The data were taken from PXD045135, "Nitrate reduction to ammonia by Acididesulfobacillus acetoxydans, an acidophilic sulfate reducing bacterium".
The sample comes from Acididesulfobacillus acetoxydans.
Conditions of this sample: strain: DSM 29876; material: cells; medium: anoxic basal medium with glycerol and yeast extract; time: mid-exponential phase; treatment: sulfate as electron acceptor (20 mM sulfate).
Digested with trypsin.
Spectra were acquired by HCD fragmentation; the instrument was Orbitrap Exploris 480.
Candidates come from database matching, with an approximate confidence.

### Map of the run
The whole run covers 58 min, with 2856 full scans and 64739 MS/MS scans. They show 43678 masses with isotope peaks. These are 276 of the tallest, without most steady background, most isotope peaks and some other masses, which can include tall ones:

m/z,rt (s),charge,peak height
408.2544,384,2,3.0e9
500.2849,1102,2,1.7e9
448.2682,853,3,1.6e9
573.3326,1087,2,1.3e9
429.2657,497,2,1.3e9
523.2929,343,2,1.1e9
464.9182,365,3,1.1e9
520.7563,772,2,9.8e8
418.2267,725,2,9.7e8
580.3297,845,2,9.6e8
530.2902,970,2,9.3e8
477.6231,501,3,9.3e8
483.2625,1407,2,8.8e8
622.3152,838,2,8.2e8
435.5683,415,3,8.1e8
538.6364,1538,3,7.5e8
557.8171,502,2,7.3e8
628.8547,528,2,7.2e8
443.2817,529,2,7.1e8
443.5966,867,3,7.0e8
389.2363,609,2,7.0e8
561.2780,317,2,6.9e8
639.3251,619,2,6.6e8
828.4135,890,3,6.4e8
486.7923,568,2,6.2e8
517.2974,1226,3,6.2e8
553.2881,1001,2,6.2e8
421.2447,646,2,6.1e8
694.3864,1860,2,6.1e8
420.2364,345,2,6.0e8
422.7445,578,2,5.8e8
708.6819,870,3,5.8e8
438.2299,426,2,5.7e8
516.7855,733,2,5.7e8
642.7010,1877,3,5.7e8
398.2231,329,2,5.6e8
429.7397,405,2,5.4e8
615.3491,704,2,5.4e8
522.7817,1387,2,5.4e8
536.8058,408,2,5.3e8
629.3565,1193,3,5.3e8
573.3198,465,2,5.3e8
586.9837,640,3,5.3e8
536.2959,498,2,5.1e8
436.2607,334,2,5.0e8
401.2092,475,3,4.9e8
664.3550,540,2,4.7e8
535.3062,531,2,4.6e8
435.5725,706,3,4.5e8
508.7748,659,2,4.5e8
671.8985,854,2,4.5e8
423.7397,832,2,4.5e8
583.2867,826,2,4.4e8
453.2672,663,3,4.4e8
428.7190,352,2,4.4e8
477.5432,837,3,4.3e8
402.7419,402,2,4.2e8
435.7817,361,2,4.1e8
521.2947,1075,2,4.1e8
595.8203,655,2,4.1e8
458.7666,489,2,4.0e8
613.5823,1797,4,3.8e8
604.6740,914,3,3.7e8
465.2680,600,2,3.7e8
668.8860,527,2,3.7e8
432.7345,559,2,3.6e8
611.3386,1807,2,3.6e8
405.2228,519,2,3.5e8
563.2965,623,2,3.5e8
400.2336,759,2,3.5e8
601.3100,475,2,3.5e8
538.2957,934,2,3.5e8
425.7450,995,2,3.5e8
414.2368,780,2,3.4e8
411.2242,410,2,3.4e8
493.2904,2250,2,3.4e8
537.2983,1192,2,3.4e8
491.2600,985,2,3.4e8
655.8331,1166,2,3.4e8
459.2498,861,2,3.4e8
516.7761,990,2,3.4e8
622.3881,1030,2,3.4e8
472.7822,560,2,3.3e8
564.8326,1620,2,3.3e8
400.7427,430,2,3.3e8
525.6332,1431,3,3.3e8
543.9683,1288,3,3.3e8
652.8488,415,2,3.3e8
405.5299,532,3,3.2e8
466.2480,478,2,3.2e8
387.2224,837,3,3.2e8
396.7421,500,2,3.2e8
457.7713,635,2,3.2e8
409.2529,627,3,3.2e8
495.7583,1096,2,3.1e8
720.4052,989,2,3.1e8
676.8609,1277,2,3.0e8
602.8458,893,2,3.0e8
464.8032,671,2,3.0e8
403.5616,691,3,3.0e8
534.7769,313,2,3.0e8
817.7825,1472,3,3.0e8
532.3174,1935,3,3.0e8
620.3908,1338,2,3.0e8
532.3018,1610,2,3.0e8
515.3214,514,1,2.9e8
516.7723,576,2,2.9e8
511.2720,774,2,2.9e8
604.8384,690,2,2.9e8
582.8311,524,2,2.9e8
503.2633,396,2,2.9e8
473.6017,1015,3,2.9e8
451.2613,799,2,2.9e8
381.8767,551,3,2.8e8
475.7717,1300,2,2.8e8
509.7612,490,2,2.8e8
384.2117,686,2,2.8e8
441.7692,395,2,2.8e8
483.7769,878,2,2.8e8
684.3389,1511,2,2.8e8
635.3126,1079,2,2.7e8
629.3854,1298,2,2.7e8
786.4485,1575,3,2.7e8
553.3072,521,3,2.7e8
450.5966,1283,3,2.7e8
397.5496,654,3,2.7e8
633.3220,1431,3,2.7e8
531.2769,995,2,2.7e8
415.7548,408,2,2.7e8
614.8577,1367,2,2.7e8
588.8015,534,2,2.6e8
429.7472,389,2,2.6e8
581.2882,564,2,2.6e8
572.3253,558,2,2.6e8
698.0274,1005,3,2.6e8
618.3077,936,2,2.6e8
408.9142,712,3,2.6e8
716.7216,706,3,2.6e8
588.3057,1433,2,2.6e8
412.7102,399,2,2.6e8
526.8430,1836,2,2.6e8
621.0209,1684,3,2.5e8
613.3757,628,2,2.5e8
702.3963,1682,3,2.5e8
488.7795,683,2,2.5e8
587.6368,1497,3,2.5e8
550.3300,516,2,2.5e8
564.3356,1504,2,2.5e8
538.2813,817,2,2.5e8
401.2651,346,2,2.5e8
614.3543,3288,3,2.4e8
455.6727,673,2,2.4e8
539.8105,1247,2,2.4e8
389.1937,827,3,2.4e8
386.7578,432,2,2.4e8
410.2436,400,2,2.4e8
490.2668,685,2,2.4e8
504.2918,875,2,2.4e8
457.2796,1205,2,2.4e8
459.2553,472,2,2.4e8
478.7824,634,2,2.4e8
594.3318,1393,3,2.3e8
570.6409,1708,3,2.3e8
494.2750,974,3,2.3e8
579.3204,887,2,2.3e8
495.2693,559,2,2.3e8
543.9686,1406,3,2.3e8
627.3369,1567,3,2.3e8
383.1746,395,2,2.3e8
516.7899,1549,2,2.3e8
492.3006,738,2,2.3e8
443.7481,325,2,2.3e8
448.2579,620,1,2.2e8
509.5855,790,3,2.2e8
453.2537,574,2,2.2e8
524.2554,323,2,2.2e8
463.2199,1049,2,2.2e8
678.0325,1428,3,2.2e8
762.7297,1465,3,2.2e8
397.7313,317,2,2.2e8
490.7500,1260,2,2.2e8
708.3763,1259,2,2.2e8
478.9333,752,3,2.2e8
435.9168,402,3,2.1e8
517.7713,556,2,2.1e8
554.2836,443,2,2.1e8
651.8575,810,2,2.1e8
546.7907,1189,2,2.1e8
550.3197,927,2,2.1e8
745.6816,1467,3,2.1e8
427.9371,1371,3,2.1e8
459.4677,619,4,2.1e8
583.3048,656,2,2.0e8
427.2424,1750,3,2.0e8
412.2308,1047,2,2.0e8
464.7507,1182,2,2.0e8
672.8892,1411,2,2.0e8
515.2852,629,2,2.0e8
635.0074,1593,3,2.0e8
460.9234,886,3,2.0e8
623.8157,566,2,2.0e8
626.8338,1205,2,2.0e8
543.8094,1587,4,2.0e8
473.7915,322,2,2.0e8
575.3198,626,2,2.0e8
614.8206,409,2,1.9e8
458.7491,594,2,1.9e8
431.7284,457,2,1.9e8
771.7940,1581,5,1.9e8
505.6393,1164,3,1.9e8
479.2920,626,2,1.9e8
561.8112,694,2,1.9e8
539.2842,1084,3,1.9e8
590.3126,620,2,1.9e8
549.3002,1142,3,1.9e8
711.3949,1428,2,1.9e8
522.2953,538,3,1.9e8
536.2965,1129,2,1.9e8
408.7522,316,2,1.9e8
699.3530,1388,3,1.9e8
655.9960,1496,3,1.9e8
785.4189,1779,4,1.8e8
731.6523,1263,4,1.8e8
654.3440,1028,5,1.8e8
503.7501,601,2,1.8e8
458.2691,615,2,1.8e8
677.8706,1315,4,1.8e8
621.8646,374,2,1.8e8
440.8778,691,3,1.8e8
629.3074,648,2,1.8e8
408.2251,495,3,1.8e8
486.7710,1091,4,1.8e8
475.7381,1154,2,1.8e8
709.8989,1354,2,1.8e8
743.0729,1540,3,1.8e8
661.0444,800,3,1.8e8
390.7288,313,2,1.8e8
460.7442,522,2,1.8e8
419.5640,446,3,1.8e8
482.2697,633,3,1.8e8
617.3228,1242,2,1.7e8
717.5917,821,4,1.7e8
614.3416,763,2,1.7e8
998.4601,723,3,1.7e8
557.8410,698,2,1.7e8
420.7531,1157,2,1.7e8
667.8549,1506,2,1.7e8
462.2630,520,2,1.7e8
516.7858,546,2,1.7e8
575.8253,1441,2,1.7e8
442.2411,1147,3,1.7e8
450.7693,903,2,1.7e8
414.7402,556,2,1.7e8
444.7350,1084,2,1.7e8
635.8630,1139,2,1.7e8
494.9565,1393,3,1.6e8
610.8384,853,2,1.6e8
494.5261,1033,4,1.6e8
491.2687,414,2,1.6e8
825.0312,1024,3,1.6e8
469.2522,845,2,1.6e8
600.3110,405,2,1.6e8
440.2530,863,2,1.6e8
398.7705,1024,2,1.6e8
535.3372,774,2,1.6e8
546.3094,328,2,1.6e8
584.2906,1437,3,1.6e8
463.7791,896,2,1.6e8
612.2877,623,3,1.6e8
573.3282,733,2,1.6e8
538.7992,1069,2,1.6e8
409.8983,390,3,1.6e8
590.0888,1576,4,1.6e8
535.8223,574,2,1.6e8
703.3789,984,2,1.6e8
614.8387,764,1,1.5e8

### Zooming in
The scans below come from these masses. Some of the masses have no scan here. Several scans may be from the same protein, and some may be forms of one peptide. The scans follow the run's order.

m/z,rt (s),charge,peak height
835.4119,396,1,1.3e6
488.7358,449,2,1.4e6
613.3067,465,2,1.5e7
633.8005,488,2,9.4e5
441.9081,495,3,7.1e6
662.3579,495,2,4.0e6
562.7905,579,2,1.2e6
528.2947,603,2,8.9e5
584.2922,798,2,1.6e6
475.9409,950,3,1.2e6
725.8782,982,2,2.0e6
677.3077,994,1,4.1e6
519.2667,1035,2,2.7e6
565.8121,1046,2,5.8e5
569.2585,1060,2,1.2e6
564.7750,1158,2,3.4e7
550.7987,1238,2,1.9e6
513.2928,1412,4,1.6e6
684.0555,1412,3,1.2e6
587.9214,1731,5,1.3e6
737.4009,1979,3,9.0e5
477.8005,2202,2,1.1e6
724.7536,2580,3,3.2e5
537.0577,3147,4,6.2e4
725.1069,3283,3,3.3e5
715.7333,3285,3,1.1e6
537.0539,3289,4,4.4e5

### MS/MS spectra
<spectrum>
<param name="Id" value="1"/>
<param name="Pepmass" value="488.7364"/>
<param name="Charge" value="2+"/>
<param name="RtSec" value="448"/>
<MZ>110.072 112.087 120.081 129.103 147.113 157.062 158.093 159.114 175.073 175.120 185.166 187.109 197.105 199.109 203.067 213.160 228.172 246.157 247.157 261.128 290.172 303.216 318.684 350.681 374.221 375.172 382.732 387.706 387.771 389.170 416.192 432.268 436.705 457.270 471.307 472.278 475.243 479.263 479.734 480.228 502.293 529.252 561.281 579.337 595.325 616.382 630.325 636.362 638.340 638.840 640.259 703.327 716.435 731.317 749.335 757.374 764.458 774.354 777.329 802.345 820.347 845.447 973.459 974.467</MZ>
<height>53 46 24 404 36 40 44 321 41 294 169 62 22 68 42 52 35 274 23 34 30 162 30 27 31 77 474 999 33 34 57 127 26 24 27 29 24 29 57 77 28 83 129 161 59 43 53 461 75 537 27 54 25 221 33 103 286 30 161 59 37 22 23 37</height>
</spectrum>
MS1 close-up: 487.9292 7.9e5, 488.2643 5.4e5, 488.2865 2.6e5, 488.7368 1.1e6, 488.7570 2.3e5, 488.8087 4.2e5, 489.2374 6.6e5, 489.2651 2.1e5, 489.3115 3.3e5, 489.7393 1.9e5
ID: SDGRWEAR - doubtful, 25%; or anything else - leaning, 75%
Marked peaks: 112.087 imm R-NH3 | 158.093 y1-NH3 | 175.073 a2 | 175.120 y1 | 203.067 b2 | 246.157 y2 | 350.681 y5-NH3++ | 387.706 y6++ | 416.192 b4 | 436.705 y7-NH3++ | 479.734 precursor-H2O++ | 480.228 precursor-NH3++ | 529.252 int(GRWE) | 561.281 y4 | 731.317 b6 | 757.374 y6-NH3 | 774.354 a7 | 802.345 b7

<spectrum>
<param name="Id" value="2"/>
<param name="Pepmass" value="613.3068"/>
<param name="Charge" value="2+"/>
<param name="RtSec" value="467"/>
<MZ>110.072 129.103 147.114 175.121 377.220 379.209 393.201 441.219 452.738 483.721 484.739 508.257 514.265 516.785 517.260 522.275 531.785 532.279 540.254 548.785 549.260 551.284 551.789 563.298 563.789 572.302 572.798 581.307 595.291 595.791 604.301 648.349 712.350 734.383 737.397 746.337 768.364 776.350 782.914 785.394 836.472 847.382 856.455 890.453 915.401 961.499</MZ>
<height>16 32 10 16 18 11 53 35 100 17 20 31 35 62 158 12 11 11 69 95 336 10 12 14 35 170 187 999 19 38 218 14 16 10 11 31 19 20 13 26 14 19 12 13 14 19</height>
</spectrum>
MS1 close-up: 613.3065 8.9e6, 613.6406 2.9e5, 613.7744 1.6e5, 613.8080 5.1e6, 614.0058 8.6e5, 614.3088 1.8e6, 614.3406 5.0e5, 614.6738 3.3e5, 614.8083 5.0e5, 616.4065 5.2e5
ID: ELRDRDFM[Oxidation]K - confident, 99%
Marked peaks: 129.103 y1-H2O | 147.114 y1 | 377.220 y3-CH4SO | 393.201 b6++ | 441.219 y3 | 514.265 b4 | 516.785 y8-CH4SO++ | 540.254 b8++ | 548.785 y8++ | 581.307 precursor-CH4SO++ | 604.301 precursor-H2O++ | 648.349 y5-CH4SO | 712.350 y5 | 768.364 b6-NH3 | 785.394 b6

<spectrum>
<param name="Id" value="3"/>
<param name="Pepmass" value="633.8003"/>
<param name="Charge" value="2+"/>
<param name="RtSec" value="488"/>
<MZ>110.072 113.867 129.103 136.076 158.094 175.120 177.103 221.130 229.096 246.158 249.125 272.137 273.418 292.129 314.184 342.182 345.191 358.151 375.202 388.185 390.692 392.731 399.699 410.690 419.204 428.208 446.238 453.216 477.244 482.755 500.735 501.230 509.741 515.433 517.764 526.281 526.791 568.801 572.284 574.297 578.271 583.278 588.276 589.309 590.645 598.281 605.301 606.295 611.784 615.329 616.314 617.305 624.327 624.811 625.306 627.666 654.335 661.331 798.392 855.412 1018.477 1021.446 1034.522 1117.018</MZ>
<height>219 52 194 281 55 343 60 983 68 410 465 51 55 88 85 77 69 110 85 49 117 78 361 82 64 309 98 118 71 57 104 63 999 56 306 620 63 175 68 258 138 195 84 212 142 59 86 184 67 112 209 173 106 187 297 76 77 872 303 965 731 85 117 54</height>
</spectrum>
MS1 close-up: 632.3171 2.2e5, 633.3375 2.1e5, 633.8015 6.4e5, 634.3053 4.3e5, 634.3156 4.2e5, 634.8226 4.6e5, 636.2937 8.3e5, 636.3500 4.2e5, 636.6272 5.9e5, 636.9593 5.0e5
ID: TFYGHSQAEAR - confident, 99%
Marked peaks: 110.072 imm H | 136.076 imm Y | 158.094 y1-NH3 | 175.120 y1 | 221.130 a2 | 246.158 y2 | 249.125 b2 | 358.151 int(YGH) | 375.202 y3 | 390.692 y7-H2O++ | 399.699 y7++ | 419.204 y8-H2O++ | 428.208 y8++ | 446.238 y4 | 500.735 y9-H2O++ | 501.230 y9-NH3++ | 509.741 y9++ | 574.297 y5 | 583.278 y10++ | 661.331 y6 | 798.392 y7 | 855.412 y8 | 1018.477 y9 | 1021.446 b9

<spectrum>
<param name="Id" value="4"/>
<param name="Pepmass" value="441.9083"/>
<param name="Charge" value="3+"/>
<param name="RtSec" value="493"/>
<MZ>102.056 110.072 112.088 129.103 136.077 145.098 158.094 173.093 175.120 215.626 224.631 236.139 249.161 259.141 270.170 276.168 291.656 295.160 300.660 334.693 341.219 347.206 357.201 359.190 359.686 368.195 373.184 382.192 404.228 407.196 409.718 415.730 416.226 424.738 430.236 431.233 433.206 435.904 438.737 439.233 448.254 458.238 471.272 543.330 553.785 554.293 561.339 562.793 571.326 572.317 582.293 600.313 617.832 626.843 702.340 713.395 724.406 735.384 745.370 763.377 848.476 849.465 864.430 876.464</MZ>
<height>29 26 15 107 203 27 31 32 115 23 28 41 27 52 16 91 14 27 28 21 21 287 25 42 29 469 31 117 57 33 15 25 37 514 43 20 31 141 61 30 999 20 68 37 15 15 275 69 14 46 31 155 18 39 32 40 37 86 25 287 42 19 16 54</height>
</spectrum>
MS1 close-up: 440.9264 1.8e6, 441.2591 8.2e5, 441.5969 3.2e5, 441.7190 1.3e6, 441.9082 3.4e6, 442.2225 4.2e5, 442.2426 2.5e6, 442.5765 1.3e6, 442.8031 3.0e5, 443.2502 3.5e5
ID: AKRDEYLTATR - confident, 99%
Marked peaks: 102.056 imm E | 112.088 imm R-NH3 | 136.077 imm Y | 145.098 int(TA-CO) | 158.094 y1-NH3 | 173.093 int(TA) | 175.120 y1 | 215.626 y4-H2O++ | 224.631 y4++ | 236.139 b4++ | 259.141 y2-NH3 | 276.168 y2 | 291.656 b5-H2O++ | 300.660 b5++ | 347.206 y3 | 373.184 b6-H2O++ | 382.192 b6++ | 431.233 y4-NH3 | 435.904 precursor-H2O+++ | 438.737 b7++ | 448.254 y4 | 471.272 b4 | 543.330 y5-H2O | 553.785 y9-H2O++ | 561.339 y5 | 562.793 y9++ | 572.317 a5 | 600.313 b5 | 617.832 y10-H2O++ | 626.843 y10++ | 724.406 y6 | 735.384 a6 | 745.370 b6-H2O | 763.377 b6 | 876.464 b7

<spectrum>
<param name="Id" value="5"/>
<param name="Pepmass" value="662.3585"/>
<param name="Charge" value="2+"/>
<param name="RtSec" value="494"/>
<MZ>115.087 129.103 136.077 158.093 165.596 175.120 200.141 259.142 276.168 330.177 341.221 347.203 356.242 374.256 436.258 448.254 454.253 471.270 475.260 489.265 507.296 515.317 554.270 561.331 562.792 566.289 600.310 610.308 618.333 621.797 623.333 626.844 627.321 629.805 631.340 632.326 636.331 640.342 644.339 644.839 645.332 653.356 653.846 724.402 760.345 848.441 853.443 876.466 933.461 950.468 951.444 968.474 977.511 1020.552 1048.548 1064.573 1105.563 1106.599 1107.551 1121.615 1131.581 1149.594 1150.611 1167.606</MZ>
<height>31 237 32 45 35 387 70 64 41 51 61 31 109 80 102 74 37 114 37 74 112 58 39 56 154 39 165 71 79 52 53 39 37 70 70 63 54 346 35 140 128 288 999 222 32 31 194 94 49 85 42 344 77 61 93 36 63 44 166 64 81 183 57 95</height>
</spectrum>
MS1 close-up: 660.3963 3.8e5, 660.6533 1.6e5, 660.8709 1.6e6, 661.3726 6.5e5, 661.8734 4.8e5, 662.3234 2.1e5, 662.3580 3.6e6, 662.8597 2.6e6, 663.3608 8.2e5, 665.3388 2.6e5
The same neutral mass as scan 4, in a different charge state and at about the same time. Shared peaks include that scan's b7, y1, y2, y3, y4, y6, y9++ and y10++.
ID: AKRDEYLTATR - confident, 99%
Marked peaks: 136.077 imm Y | 158.093 y1-NH3 | 175.120 y1 | 200.141 b2 | 259.142 y2-NH3 | 276.168 y2 | 330.177 y3-NH3 | 347.203 y3 | 356.242 b3 | 448.254 y4 | 471.270 b4 | 562.792 y9++ | 600.310 b5 | 626.844 y10++ | 653.356 precursor-H2O++ | 653.846 precursor-NH3++ | 724.402 y6 | 853.443 y7 | 876.466 b7 | 950.468 y8-H2O | 951.444 y8-NH3 | 968.474 y8 | 977.511 b8 | 1020.552 a9 | 1048.548 b9 | 1107.551 y9-NH3 | 1131.581 b10-H2O | 1149.594 b10

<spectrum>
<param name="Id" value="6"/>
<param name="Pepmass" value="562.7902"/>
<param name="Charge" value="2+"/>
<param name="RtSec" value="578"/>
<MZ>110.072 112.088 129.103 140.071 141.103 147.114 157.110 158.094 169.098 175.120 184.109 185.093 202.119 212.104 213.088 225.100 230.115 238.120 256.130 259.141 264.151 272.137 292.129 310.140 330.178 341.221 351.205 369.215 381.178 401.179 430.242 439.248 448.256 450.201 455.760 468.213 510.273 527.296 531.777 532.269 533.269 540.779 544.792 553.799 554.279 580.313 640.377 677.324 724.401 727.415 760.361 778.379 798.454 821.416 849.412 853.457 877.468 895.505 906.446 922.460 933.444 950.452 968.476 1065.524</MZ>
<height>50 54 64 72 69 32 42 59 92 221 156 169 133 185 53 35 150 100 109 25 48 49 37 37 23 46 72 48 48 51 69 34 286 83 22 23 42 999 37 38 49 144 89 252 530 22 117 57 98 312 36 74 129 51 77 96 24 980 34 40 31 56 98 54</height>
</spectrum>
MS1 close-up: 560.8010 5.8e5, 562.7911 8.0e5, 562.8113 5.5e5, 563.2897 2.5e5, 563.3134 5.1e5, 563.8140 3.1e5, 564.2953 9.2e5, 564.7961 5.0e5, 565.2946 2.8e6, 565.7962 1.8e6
Against scan 5, the neutral mass is about 199.14 Da lighter. The peaks in common include that scan's y1, y4, y6, y7 and y8. Shifted by that mass: scan 5's b4 to 272.137 (b2 here), b5 to 401.179 (b3 here), b7 to 677.324 (b5 here), b8 to 778.379 (b6 here), b9 to 849.412 (b7 here).
ID: RDEYLTATR - confident, 99%
Marked peaks: 112.088 imm R-NH3 | 157.110 y1-H2O | 158.094 y1-NH3 | 175.120 y1 | 259.141 y2-NH3 | 272.137 b2 | 330.178 y3-NH3 | 381.178 b6-NH3++ | 401.179 b3 | 430.242 y4-H2O | 448.256 y4 | 554.279 precursor-NH3++ | 677.324 b5 | 724.401 y6 | 760.361 b6-H2O | 778.379 b6 | 821.416 a7 | 849.412 b7 | 853.457 y7 | 933.444 b8-NH3 | 950.452 b8 | 968.476 y8
Further peaks fit a co-eluting peptide: QTPASLPPASR, 2+, precursor 562.81. Ions: 230.115 b2 | 527.296 y5 | 640.377 y6 | 727.415 y7 | 798.454 y8 | 895.505 y9

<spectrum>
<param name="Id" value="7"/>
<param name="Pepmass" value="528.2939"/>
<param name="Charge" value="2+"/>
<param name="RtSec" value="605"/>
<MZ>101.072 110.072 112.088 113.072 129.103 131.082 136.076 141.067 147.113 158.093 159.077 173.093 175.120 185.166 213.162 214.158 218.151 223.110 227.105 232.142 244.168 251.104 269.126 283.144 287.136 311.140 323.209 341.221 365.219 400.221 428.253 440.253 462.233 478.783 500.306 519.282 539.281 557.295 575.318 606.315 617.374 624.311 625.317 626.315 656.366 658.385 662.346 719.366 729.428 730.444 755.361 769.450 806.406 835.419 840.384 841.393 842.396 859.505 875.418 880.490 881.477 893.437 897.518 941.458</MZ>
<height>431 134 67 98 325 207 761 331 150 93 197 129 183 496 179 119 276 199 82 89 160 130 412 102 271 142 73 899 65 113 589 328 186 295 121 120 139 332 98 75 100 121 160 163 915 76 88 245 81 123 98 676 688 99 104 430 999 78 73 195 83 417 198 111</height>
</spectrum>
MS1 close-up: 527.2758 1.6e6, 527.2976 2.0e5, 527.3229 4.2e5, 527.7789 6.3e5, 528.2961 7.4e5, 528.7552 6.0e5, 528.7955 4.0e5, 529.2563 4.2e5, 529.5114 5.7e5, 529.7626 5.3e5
ID: GTQIVESPPK - confident, 99%
Marked peaks: 101.072 imm Q | 129.103 y1-H2O | 131.082 a2 | 141.067 b2-H2O | 147.113 y1 | 159.077 b2 | 185.166 int(IV-CO) | 213.162 int(IV) | 244.168 y2 | 269.126 b3-H2O | 287.136 b3 | 323.209 y3-H2O | 341.221 y3 | 400.221 b4 | 428.253 y4 | 440.253 y8-H2O++ | 519.282 precursor-H2O++ | 539.281 y5-H2O | 557.295 y5 | 656.366 y6 | 769.450 y7 | 880.490 y8-NH3 | 897.518 y8

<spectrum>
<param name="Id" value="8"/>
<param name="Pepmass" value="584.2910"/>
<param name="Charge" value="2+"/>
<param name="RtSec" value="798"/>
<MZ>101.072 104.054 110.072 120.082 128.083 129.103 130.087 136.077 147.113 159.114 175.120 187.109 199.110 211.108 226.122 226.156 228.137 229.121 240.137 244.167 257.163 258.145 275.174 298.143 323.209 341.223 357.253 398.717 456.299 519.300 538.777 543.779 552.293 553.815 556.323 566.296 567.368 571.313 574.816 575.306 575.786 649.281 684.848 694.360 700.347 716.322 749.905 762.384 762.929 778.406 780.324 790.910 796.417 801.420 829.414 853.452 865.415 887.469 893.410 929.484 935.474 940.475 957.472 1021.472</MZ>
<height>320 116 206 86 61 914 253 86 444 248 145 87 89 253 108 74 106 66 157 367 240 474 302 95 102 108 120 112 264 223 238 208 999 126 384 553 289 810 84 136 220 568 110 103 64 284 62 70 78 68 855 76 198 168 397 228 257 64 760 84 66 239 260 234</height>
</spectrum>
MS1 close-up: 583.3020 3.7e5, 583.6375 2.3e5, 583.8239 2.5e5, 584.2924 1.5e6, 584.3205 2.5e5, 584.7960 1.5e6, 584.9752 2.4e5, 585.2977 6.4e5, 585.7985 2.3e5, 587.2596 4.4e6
ID: MRM[Oxidation]VDMIQK - tentative, 50%; or M[Oxidation]RMVDMIQK - tentative, 50%
Same sequence; the site is what is uncertain.
Marked peaks, taking the likeliest candidate: 101.072 imm Q | 104.054 imm M | 129.103 y1-H2O | 130.087 y1-NH3 | 147.113 y1 | 257.163 y2-H2O | 258.145 y2-NH3 | 275.174 y2 | 519.300 y4 | 552.293 precursor-CH4SO++ | 575.786 precursor-NH3++ | 649.281 b5 | 716.322 b6-CH4SO | 780.324 b6 | 829.414 b7-CH4SO | 865.415 a7 | 893.410 b7 | 957.472 b8-CH4SO | 1021.472 b8

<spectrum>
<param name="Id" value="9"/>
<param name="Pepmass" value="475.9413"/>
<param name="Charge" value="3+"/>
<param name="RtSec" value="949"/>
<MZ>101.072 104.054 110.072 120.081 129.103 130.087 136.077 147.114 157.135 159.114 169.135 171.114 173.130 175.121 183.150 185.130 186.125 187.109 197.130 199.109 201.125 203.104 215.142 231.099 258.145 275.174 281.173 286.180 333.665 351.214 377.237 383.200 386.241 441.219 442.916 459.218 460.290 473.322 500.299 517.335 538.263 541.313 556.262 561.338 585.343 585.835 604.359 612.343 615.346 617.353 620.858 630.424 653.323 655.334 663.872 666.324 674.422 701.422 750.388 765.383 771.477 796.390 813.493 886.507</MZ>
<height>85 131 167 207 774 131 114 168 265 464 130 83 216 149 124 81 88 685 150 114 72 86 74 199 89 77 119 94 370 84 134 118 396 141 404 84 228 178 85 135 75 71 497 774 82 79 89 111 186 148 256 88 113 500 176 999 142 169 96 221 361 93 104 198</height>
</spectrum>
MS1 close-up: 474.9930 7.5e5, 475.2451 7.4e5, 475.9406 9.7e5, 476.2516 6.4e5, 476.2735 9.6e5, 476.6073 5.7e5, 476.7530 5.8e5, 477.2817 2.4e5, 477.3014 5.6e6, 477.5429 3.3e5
ID: VPTEIDPLTGKQK - confident, 99%
Marked peaks: 101.072 imm Q | 129.103 y1-H2O | 130.087 y1-NH3 | 147.114 y1 | 169.135 a2 | 197.130 b2 | 258.145 y2-NH3 | 275.174 y2 | 281.173 y5++ | 377.237 y7-H2O++ | 386.241 y7++ | 442.916 y12+++ | 460.290 y4 | 500.299 y9++ | 556.262 int(PTEID) | 561.338 y5 | 615.346 y11++ | 655.334 b6 | 663.872 y12++ | 674.422 y6 | 771.477 y7 | 886.507 y8

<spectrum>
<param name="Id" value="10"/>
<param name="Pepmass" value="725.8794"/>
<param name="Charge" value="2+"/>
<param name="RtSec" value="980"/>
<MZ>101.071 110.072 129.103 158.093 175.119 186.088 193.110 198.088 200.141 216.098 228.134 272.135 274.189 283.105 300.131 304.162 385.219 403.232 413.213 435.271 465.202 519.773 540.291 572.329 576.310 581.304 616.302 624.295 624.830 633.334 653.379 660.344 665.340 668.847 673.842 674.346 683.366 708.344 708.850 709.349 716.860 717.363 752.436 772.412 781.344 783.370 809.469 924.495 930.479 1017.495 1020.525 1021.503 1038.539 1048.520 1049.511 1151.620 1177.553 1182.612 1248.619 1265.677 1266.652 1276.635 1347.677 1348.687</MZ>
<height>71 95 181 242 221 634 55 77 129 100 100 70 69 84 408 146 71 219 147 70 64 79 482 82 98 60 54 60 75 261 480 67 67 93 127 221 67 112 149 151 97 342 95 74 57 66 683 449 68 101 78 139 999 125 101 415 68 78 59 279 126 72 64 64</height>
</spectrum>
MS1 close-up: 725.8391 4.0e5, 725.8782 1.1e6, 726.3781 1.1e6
ID: NANLNDGVLHVER - confident, 99%
Marked peaks: 110.072 imm H | 158.093 a2 | 175.119 y1 | 186.088 b2 | 200.141 int(NL-CO) | 228.134 int(NL) | 272.135 a3 | 283.105 b3-NH3 | 300.131 b3 | 304.162 y2 | 385.219 y3-H2O | 403.232 y3 | 413.213 b4 | 519.773 y9++ | 540.291 y4 | 576.310 y10++ | 624.830 y11-NH3++ | 633.334 y11++ | 653.379 y5 | 660.344 y12-NH3++ | 668.847 y12++ | 717.363 precursor-NH3++ | 752.436 y6 | 781.344 b8-NH3 | 809.469 y7 | 924.495 y8 | 1020.525 y9-H2O | 1021.503 y9-NH3 | 1038.539 y9 | 1048.520 b10 | 1151.620 y10 | 1265.677 y11 | 1276.635 b12

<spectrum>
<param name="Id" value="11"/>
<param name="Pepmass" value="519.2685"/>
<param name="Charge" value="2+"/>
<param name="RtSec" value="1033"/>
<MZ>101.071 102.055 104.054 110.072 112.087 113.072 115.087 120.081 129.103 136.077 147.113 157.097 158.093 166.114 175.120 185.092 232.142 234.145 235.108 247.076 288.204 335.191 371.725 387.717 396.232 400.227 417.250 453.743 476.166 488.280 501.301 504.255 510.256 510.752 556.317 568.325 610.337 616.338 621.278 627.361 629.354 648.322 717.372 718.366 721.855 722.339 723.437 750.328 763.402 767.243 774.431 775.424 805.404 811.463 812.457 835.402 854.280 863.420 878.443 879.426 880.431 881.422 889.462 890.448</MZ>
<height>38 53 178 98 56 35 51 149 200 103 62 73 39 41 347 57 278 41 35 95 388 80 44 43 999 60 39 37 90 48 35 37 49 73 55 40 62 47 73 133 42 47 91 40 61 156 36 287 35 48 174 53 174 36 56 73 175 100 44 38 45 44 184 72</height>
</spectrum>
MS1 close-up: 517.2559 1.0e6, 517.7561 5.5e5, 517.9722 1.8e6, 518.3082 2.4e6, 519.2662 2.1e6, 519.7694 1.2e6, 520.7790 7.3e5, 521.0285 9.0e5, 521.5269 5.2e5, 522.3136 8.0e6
ID: MDFAREIR - leaning, 80%; or anything else - doubtful, 20%
Marked peaks: 102.055 imm E | 104.054 imm M | 112.087 imm R-NH3 | 120.081 imm F | 158.093 y1-NH3 | 175.120 y1 | 247.076 b2 | 288.204 y2 | 387.717 y6-NH3++ | 396.232 y6++ | 417.250 y3 | 453.743 y7++ | 510.256 precursor-H2O++ | 510.752 precursor-NH3++ | 627.361 y5-NH3 | 750.328 b6 | 774.431 y6-NH3 | 863.420 b7 | 889.462 y7-NH3

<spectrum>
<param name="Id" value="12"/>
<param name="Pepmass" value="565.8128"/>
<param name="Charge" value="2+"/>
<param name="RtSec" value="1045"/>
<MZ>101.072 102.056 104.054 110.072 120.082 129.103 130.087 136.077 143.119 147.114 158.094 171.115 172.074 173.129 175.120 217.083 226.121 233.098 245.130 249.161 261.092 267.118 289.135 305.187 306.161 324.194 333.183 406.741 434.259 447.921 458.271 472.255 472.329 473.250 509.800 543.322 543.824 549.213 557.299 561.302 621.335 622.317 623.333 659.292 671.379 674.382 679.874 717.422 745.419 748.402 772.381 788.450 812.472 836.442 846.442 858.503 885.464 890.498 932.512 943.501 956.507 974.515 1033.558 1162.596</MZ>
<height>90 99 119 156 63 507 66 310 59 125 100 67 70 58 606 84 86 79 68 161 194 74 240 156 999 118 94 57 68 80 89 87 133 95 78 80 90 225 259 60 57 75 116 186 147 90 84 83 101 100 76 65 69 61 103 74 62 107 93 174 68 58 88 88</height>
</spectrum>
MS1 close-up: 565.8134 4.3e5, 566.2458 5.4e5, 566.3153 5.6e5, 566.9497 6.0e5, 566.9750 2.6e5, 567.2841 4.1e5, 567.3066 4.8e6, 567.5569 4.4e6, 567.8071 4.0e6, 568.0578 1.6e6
ID: RQGMADLLAR - confident, 99%
Marked peaks: 101.072 imm Q | 104.054 imm M | 158.094 y1-NH3 | 175.120 y1 | 472.329 y4 | 557.299 precursor-NH3++ | 659.292 b6 | 772.381 b7 | 846.442 y8 | 885.464 b8 | 956.507 b9 | 974.515 y9

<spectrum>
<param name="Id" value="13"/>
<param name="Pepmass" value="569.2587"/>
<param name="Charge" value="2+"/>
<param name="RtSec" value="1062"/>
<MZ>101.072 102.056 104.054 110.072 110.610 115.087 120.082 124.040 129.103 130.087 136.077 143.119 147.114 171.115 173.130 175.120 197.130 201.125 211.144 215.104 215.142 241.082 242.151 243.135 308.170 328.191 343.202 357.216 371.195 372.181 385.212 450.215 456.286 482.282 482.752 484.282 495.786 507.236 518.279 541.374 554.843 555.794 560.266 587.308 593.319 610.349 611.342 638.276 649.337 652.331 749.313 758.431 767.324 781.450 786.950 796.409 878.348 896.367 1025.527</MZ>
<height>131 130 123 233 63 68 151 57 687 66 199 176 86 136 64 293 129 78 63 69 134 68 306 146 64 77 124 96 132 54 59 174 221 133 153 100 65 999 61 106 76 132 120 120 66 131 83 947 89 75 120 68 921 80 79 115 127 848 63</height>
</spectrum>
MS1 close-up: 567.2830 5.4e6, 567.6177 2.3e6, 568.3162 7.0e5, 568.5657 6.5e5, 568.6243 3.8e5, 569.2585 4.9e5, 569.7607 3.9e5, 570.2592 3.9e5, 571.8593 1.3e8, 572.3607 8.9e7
ID: AGLEEMGGMSR - confident, 99%
Marked peaks: 101.072 a2 | 102.056 imm E | 104.054 imm M | 143.119 int(GL-CO) | 171.115 int(GL) | 175.120 y1 | 215.142 int(LE-CO) | 242.151 b3 | 243.135 int(LE) | 343.202 a4 | 371.195 b4 | 372.181 int(LEE) | 450.215 y4 | 507.236 y5 | 638.276 y6 | 749.313 y7-H2O | 767.324 y7 | 878.348 y8-H2O | 896.367 y8

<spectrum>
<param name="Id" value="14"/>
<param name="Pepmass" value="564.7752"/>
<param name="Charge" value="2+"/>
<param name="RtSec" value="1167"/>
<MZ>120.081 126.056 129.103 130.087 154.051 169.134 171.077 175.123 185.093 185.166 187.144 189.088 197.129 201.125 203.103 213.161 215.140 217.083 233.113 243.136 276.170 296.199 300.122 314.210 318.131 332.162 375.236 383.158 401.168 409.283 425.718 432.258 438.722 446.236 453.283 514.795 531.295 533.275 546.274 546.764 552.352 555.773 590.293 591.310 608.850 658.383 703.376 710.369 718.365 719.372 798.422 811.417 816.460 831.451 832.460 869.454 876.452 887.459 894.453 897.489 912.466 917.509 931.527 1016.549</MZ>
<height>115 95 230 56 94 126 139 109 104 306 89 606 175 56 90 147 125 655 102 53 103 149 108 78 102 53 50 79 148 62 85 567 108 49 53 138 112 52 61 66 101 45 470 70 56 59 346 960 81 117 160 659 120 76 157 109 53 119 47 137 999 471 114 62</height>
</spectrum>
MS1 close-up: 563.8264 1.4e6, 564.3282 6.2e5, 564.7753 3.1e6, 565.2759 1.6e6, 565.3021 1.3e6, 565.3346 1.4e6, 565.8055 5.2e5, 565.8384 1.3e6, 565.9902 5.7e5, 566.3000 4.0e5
ID: SETTFMGVTR - confident, 99%
Marked peaks: 120.081 imm F | 185.093 int(TT-H2O) | 189.088 a2 | 201.125 int(VT) | 203.103 int(TT) | 217.083 b2 | 276.170 y2 | 300.122 b3-H2O | 318.131 b3 | 375.236 y3 | 401.168 b4-H2O | 432.258 y4 | 546.274 y5-NH3 | 555.773 precursor-H2O++ | 710.369 y6 | 811.417 y7 | 894.453 y8-H2O | 912.466 y8
Further peaks fit a co-eluting peptide: IVTLLGSNGAGK, 2+, precursor 565.34. Ions: 213.161 b2 | 314.210 b3 | 446.236 y5 | 590.293 y7 | 703.376 y8 | 816.460 y9 | 917.509 y10

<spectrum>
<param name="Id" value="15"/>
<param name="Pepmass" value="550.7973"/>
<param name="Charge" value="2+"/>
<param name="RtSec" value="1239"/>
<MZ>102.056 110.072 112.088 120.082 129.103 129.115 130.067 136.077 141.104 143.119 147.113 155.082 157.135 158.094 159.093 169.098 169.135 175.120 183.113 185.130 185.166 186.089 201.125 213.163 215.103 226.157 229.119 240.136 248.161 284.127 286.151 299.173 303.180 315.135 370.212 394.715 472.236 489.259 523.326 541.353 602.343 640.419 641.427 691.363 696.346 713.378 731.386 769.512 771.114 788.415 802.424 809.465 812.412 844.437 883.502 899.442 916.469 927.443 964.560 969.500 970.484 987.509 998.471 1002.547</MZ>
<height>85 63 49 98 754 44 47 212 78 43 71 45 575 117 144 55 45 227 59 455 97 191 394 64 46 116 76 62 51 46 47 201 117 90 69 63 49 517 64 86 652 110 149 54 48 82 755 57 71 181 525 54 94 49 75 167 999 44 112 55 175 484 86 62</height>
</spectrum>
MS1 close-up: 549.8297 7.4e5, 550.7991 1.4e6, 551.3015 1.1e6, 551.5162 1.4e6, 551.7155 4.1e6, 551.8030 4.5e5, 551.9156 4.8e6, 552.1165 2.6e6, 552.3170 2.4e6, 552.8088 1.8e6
ID: LANAEIWQR - confident, 99%
Marked peaks: 102.056 imm E | 112.088 imm R-NH3 | 129.115 imm R | 157.135 a2 | 158.094 y1-NH3 | 159.093 imm W | 175.120 y1 | 185.130 b2 | 186.089 int(AN) | 286.151 y2-NH3 | 299.173 b3 | 303.180 y2 | 370.212 b4 | 472.236 y3-NH3 | 489.259 y3 | 602.343 y4 | 713.378 y5-H2O | 731.386 y5 | 802.424 y6 | 899.442 y7-NH3 | 916.469 y7 | 969.500 y8-H2O | 970.484 y8-NH3 | 987.509 y8

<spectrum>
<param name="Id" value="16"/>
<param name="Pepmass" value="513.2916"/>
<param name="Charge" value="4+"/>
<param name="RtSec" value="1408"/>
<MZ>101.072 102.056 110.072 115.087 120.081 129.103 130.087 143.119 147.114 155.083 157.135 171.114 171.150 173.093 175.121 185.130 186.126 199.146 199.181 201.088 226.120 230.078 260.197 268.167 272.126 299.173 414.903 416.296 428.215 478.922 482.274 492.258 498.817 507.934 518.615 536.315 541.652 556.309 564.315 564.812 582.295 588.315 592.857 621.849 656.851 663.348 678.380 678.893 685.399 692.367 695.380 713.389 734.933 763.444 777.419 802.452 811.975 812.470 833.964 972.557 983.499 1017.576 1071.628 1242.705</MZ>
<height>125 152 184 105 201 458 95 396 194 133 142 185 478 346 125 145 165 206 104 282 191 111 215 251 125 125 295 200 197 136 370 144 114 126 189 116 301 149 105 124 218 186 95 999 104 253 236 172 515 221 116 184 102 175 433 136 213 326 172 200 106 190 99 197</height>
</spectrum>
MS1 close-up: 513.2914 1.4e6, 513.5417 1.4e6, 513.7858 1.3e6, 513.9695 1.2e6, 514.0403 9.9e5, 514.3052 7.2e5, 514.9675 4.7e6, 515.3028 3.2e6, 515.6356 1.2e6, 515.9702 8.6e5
ID: VVDNPGLLPQSKYHLEIK - confident, 99%
Marked peaks: 101.072 imm Q | 102.056 imm E | 110.072 imm H | 129.103 y1-H2O | 130.087 y1-NH3 | 147.114 y1 | 171.150 a2 | 199.146 b2 | 260.197 y2 | 268.167 int(PGL) | 414.903 y10+++ | 428.215 b4 | 541.652 y14+++ | 564.315 y9-H2O++ | 564.812 y9-NH3++ | 582.295 b6 | 621.849 y10++ | 678.380 y11++ | 695.380 b7 | 734.933 y12++ | 763.444 y13++ | 802.452 y6 | 811.975 y14++ | 812.470 y14++ 13C | 1017.576 y8 | 1242.705 y10

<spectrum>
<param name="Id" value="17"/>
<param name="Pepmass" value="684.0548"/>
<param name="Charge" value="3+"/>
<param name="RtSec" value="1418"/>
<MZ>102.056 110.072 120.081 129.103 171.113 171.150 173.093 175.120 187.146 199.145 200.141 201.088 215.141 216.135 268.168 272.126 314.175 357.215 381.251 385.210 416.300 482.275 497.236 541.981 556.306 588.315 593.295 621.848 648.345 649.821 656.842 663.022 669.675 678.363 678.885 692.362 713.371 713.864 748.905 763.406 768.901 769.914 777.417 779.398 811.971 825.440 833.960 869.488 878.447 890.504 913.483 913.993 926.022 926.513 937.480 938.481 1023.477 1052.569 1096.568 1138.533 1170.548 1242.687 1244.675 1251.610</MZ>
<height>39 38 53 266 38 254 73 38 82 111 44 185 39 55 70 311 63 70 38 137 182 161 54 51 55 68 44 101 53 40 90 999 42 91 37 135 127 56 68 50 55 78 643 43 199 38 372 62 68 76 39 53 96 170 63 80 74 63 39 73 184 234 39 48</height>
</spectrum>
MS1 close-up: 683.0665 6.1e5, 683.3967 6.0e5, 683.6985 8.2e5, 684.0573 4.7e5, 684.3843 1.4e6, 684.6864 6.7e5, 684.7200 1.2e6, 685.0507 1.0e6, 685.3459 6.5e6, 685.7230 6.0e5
The same neutral mass as scan 16, at another charge and at about the same time. Shared peaks include that scan's b2, y10, y10++ and y14++.
ID: VVDNPGLLPQSKYHLEIK - tentative, 60%; or anything else - tentative, 40%
Marked peaks: 102.056 imm E | 110.072 imm H | 129.103 y1-H2O | 171.150 a2 | 199.145 b2 | 314.175 b3 | 621.848 y10++ | 811.971 y14++ | 926.513 y16++ | 1242.687 y10

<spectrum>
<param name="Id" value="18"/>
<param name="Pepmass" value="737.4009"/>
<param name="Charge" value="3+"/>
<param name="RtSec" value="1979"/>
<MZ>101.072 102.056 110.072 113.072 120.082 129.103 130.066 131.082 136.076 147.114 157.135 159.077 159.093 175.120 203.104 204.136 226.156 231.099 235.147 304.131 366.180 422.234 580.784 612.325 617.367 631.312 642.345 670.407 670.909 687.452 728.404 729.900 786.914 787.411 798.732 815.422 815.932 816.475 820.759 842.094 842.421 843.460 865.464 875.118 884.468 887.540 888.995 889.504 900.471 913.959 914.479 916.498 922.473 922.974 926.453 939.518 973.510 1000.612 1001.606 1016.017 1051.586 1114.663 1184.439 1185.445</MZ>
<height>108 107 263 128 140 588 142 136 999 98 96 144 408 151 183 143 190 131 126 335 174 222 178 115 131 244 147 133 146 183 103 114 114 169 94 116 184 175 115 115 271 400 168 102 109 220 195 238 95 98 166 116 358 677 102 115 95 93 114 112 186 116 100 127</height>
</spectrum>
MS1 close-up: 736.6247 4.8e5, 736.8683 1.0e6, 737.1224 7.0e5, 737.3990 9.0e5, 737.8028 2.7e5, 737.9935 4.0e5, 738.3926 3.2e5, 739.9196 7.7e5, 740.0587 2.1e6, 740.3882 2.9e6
ID: none found

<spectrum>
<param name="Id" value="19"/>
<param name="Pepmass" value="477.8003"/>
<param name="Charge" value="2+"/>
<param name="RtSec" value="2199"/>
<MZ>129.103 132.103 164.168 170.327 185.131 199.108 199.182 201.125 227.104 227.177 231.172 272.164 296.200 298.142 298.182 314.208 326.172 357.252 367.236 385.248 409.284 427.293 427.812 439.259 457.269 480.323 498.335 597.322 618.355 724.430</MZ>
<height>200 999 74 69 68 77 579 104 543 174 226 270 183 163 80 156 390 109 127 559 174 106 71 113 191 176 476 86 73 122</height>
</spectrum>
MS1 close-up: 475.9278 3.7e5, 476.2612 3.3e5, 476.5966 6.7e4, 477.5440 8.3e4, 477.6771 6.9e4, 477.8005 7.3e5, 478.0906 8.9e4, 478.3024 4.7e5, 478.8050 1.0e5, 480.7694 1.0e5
ID: IISLAPEVI - confident, 99%
Marked peaks: 132.103 y1 | 185.131 int(LA) | 199.108 int(PE-CO) | 199.182 a2 | 201.125 int(IS) | 227.104 int(PE) | 227.177 b2 | 231.172 y2 | 272.164 int(SLA) | 296.200 b3-H2O | 298.142 int(APE) | 314.208 b3 | 326.172 int(PEV) | 385.248 int(ISLA) | 409.284 b4-H2O | 427.293 b4 | 439.259 y4-H2O | 457.269 y4 | 480.323 b5-H2O | 498.335 b5 | 724.430 b7

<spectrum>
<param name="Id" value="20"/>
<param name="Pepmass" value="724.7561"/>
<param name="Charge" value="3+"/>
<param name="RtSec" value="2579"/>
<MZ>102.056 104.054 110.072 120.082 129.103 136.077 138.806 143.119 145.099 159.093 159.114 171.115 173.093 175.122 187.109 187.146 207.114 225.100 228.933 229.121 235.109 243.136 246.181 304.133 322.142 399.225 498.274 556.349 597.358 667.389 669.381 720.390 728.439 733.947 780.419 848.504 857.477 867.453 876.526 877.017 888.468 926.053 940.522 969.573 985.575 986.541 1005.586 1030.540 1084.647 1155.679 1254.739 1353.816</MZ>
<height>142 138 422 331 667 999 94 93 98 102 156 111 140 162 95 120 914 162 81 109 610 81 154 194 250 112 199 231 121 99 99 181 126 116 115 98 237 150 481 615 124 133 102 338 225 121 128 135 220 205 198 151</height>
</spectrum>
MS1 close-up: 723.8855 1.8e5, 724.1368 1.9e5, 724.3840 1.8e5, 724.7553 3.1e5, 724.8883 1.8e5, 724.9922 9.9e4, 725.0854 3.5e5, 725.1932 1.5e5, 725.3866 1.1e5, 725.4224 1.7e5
ID: YASVGDIIVVAVKEATPGGVVK - confident, 99%
Marked peaks: 102.056 imm E | 129.103 y1-H2O | 136.077 imm Y | 143.119 int(VA-CO) | 145.099 int(AT-CO) | 159.114 int(SV-CO) | 171.115 int(VA) | 173.093 int(AT) | 187.109 int(SV) | 207.114 a2 | 229.121 int(DI) | 235.109 b2 | 246.181 y2 | 304.133 b3-H2O | 322.142 b3 | 399.225 int(GDII) | 556.349 y6 | 728.439 y8 | 733.947 y15++ | 857.477 y9 | 876.526 y18++ | 926.053 y19++ | 969.573 y20++ | 985.575 y10 | 1084.647 y11 | 1155.679 y12 | 1254.739 y13 | 1353.816 y14

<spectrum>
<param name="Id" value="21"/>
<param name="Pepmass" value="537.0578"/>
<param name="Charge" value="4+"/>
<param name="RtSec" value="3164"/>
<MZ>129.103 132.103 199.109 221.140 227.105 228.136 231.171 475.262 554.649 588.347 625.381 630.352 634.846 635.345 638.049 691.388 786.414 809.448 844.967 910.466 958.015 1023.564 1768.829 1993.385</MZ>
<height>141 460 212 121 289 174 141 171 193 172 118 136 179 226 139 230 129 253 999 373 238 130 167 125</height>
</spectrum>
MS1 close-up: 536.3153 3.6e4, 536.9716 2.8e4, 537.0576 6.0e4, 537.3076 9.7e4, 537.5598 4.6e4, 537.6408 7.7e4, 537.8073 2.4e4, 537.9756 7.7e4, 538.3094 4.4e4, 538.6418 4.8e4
ID: ELRDRDFMKIISLAPEVI - tentative, 60%; or anything else - tentative, 40%
Marked peaks: 132.103 y1 | 231.171 y2 | 809.448 b13++ | 844.967 b14++ | 958.015 b16++

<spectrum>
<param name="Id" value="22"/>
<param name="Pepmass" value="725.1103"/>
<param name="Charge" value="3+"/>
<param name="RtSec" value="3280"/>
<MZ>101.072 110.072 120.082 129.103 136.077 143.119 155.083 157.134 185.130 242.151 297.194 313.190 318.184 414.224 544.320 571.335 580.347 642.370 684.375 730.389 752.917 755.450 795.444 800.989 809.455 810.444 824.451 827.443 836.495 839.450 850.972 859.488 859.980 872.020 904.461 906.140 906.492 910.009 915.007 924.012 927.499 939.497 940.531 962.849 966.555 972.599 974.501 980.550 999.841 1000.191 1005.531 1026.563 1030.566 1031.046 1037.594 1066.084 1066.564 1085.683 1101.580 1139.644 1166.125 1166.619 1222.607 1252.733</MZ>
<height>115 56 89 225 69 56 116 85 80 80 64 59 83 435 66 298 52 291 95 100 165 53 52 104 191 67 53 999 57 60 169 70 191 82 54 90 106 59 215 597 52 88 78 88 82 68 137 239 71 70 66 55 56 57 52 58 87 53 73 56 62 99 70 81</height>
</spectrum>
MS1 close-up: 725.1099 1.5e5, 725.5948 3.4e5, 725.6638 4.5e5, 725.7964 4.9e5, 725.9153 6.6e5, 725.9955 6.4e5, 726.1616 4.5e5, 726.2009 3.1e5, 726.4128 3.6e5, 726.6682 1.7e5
ID: GFLLAAPLAYALGLGFVPVRK - fairly confident, 90%
Marked peaks: 120.082 imm F | 129.103 y1-H2O | 136.077 imm Y | 318.184 b3 | 800.989 y15++ | 836.495 y16++ | 872.020 y17++ | 972.599 y9 | 1085.683 y10
Further peaks fit a co-eluting peptide: IRVEDAVGSVLLHDLTQILPGESKGPR, 4+, precursor 725.66. Ions: 544.320 y5 | 730.389 y7 | 827.443 y8 | 1026.563 b10 | 1139.644 b11 | 1252.733 b12

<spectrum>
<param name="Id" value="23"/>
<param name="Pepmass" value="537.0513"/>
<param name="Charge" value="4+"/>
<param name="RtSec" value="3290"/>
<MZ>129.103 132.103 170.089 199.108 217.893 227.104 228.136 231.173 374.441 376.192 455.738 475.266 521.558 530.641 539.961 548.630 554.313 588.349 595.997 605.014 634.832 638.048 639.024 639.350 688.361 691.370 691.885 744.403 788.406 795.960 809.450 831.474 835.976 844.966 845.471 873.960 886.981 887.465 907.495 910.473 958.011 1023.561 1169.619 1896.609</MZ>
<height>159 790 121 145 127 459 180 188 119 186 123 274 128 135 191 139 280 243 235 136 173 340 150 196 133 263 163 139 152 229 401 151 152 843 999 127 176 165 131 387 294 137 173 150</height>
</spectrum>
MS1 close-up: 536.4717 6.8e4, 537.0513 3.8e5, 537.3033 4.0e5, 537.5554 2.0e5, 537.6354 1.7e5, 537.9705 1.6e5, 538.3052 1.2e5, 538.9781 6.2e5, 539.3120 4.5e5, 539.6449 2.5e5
ID: ELRDRDFMKIISLAPEVI - fairly confident, 90%
Marked peaks: 132.103 y1 | 231.173 y2 | 539.961 b13+++ | 595.997 b15+++ | 639.024 b16+++ | 744.403 b12-NH3++ | 809.450 b13++ | 835.976 b14-H2O++ | 844.966 b14++ | 845.471 b14++ 13C | 958.011 b16++

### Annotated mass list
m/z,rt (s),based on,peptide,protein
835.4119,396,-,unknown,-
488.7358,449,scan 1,SDGRWEAR (only a guess),"Integrase (A0A8S0WQ76), if the peptide is right"
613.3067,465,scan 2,ELRDRDFM[Oxidation]K,rplN
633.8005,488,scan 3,TFYGHSQAEAR,Integrase (A0A8S0WQ76)
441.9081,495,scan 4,AKRDEYLTATR,Integrase (A0A8S0WQ76)
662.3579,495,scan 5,AKRDEYLTATR,Integrase (A0A8S0WQ76)
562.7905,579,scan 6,RDEYLTATR,Integrase (A0A8S0WQ76)
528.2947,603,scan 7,GTQIVESPPK,Integrase (A0A8S0WQ76)
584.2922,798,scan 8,MRM[Oxidation]VDMIQK (site uncertain),Pyrimidine-nucleoside phosphorylase (A0A8S0W2D9)
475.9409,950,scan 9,VPTEIDPLTGKQK,Integrase (A0A8S0WQ76)
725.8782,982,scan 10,NANLNDGVLHVER,Integrase (A0A8S0WQ76)
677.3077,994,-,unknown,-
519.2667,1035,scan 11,MDFAREIR (uncertain),"apt, if the peptide is right"
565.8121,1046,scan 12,RQGMADLLAR,ATP-dependent helicase/deoxyribonuclease subunit B (A0A8S0XBZ3)
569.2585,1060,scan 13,AGLEEMGGMSR,Ferredoxin (A0A8S0W241)
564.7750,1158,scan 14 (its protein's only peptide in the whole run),SETTFMGVTR,4Fe-4S ferredoxin-type iron-sulfur binding domain profile (A0A8S0X5C5) (rests on one peptide)
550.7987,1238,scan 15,LANAEIWQR,ATP-dependent helicase/deoxyribonuclease subunit B (A0A8S0XBZ3)
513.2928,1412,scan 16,VVDNPGLLPQSKYHLEIK,Pyrimidine-nucleoside phosphorylase (A0A8S0W2D9)
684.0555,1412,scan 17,VVDNPGLLPQSKYHLEIK (uncertain),"Pyrimidine-nucleoside phosphorylase (A0A8S0W2D9), if the peptide is right"
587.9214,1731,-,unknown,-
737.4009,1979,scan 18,unknown,-
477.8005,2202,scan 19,IISLAPEVI,rplN
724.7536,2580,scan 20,YASVGDIIVVAVKEATPGGVVK,rplN
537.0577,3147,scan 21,ELRDRDFMKIISLAPEVI (uncertain),"rplN, if the peptide is right"
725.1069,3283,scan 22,GFLLAAPLAYALGLGFVPVRK,apt
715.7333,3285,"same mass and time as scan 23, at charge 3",ELRDRDFMKIISLAPEVI,rplN
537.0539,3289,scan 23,ELRDRDFMKIISLAPEVI,rplN

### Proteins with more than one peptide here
- Scans 2, 19, 20 and 23: 4 peptides of Large ribosomal subunit protein uL14 (rplN, A0A8S0WWB0). These scans cover residues 32-53 and 105-122 of its 122 residues. Scan 21 may belong here too.
- Scans 3, 4, 5, 6, 7, 9 and 10: 6 peptides of Integrase (DEACI_0319, A0A8S0WQ76). These scans cover residues 27-39, 42-63, 224-236 and 248-257 of its 390 residues. Scan 1 may belong here too.
- Scans 8 and 16: 2 peptides of Pyrimidine-nucleoside phosphorylase (DEACI_1291, A0A8S0W2D9). These scans cover residues 1-9 and 322-339 of its 433 residues. Scan 17 may belong here too.
- Scans 12 and 15: 2 peptides of ATP-dependent helicase/deoxyribonuclease subunit B (DEACI_2475, A0A8S0XBZ3). These scans cover residues 116-125 and 1143-1151 of its 1182 residues.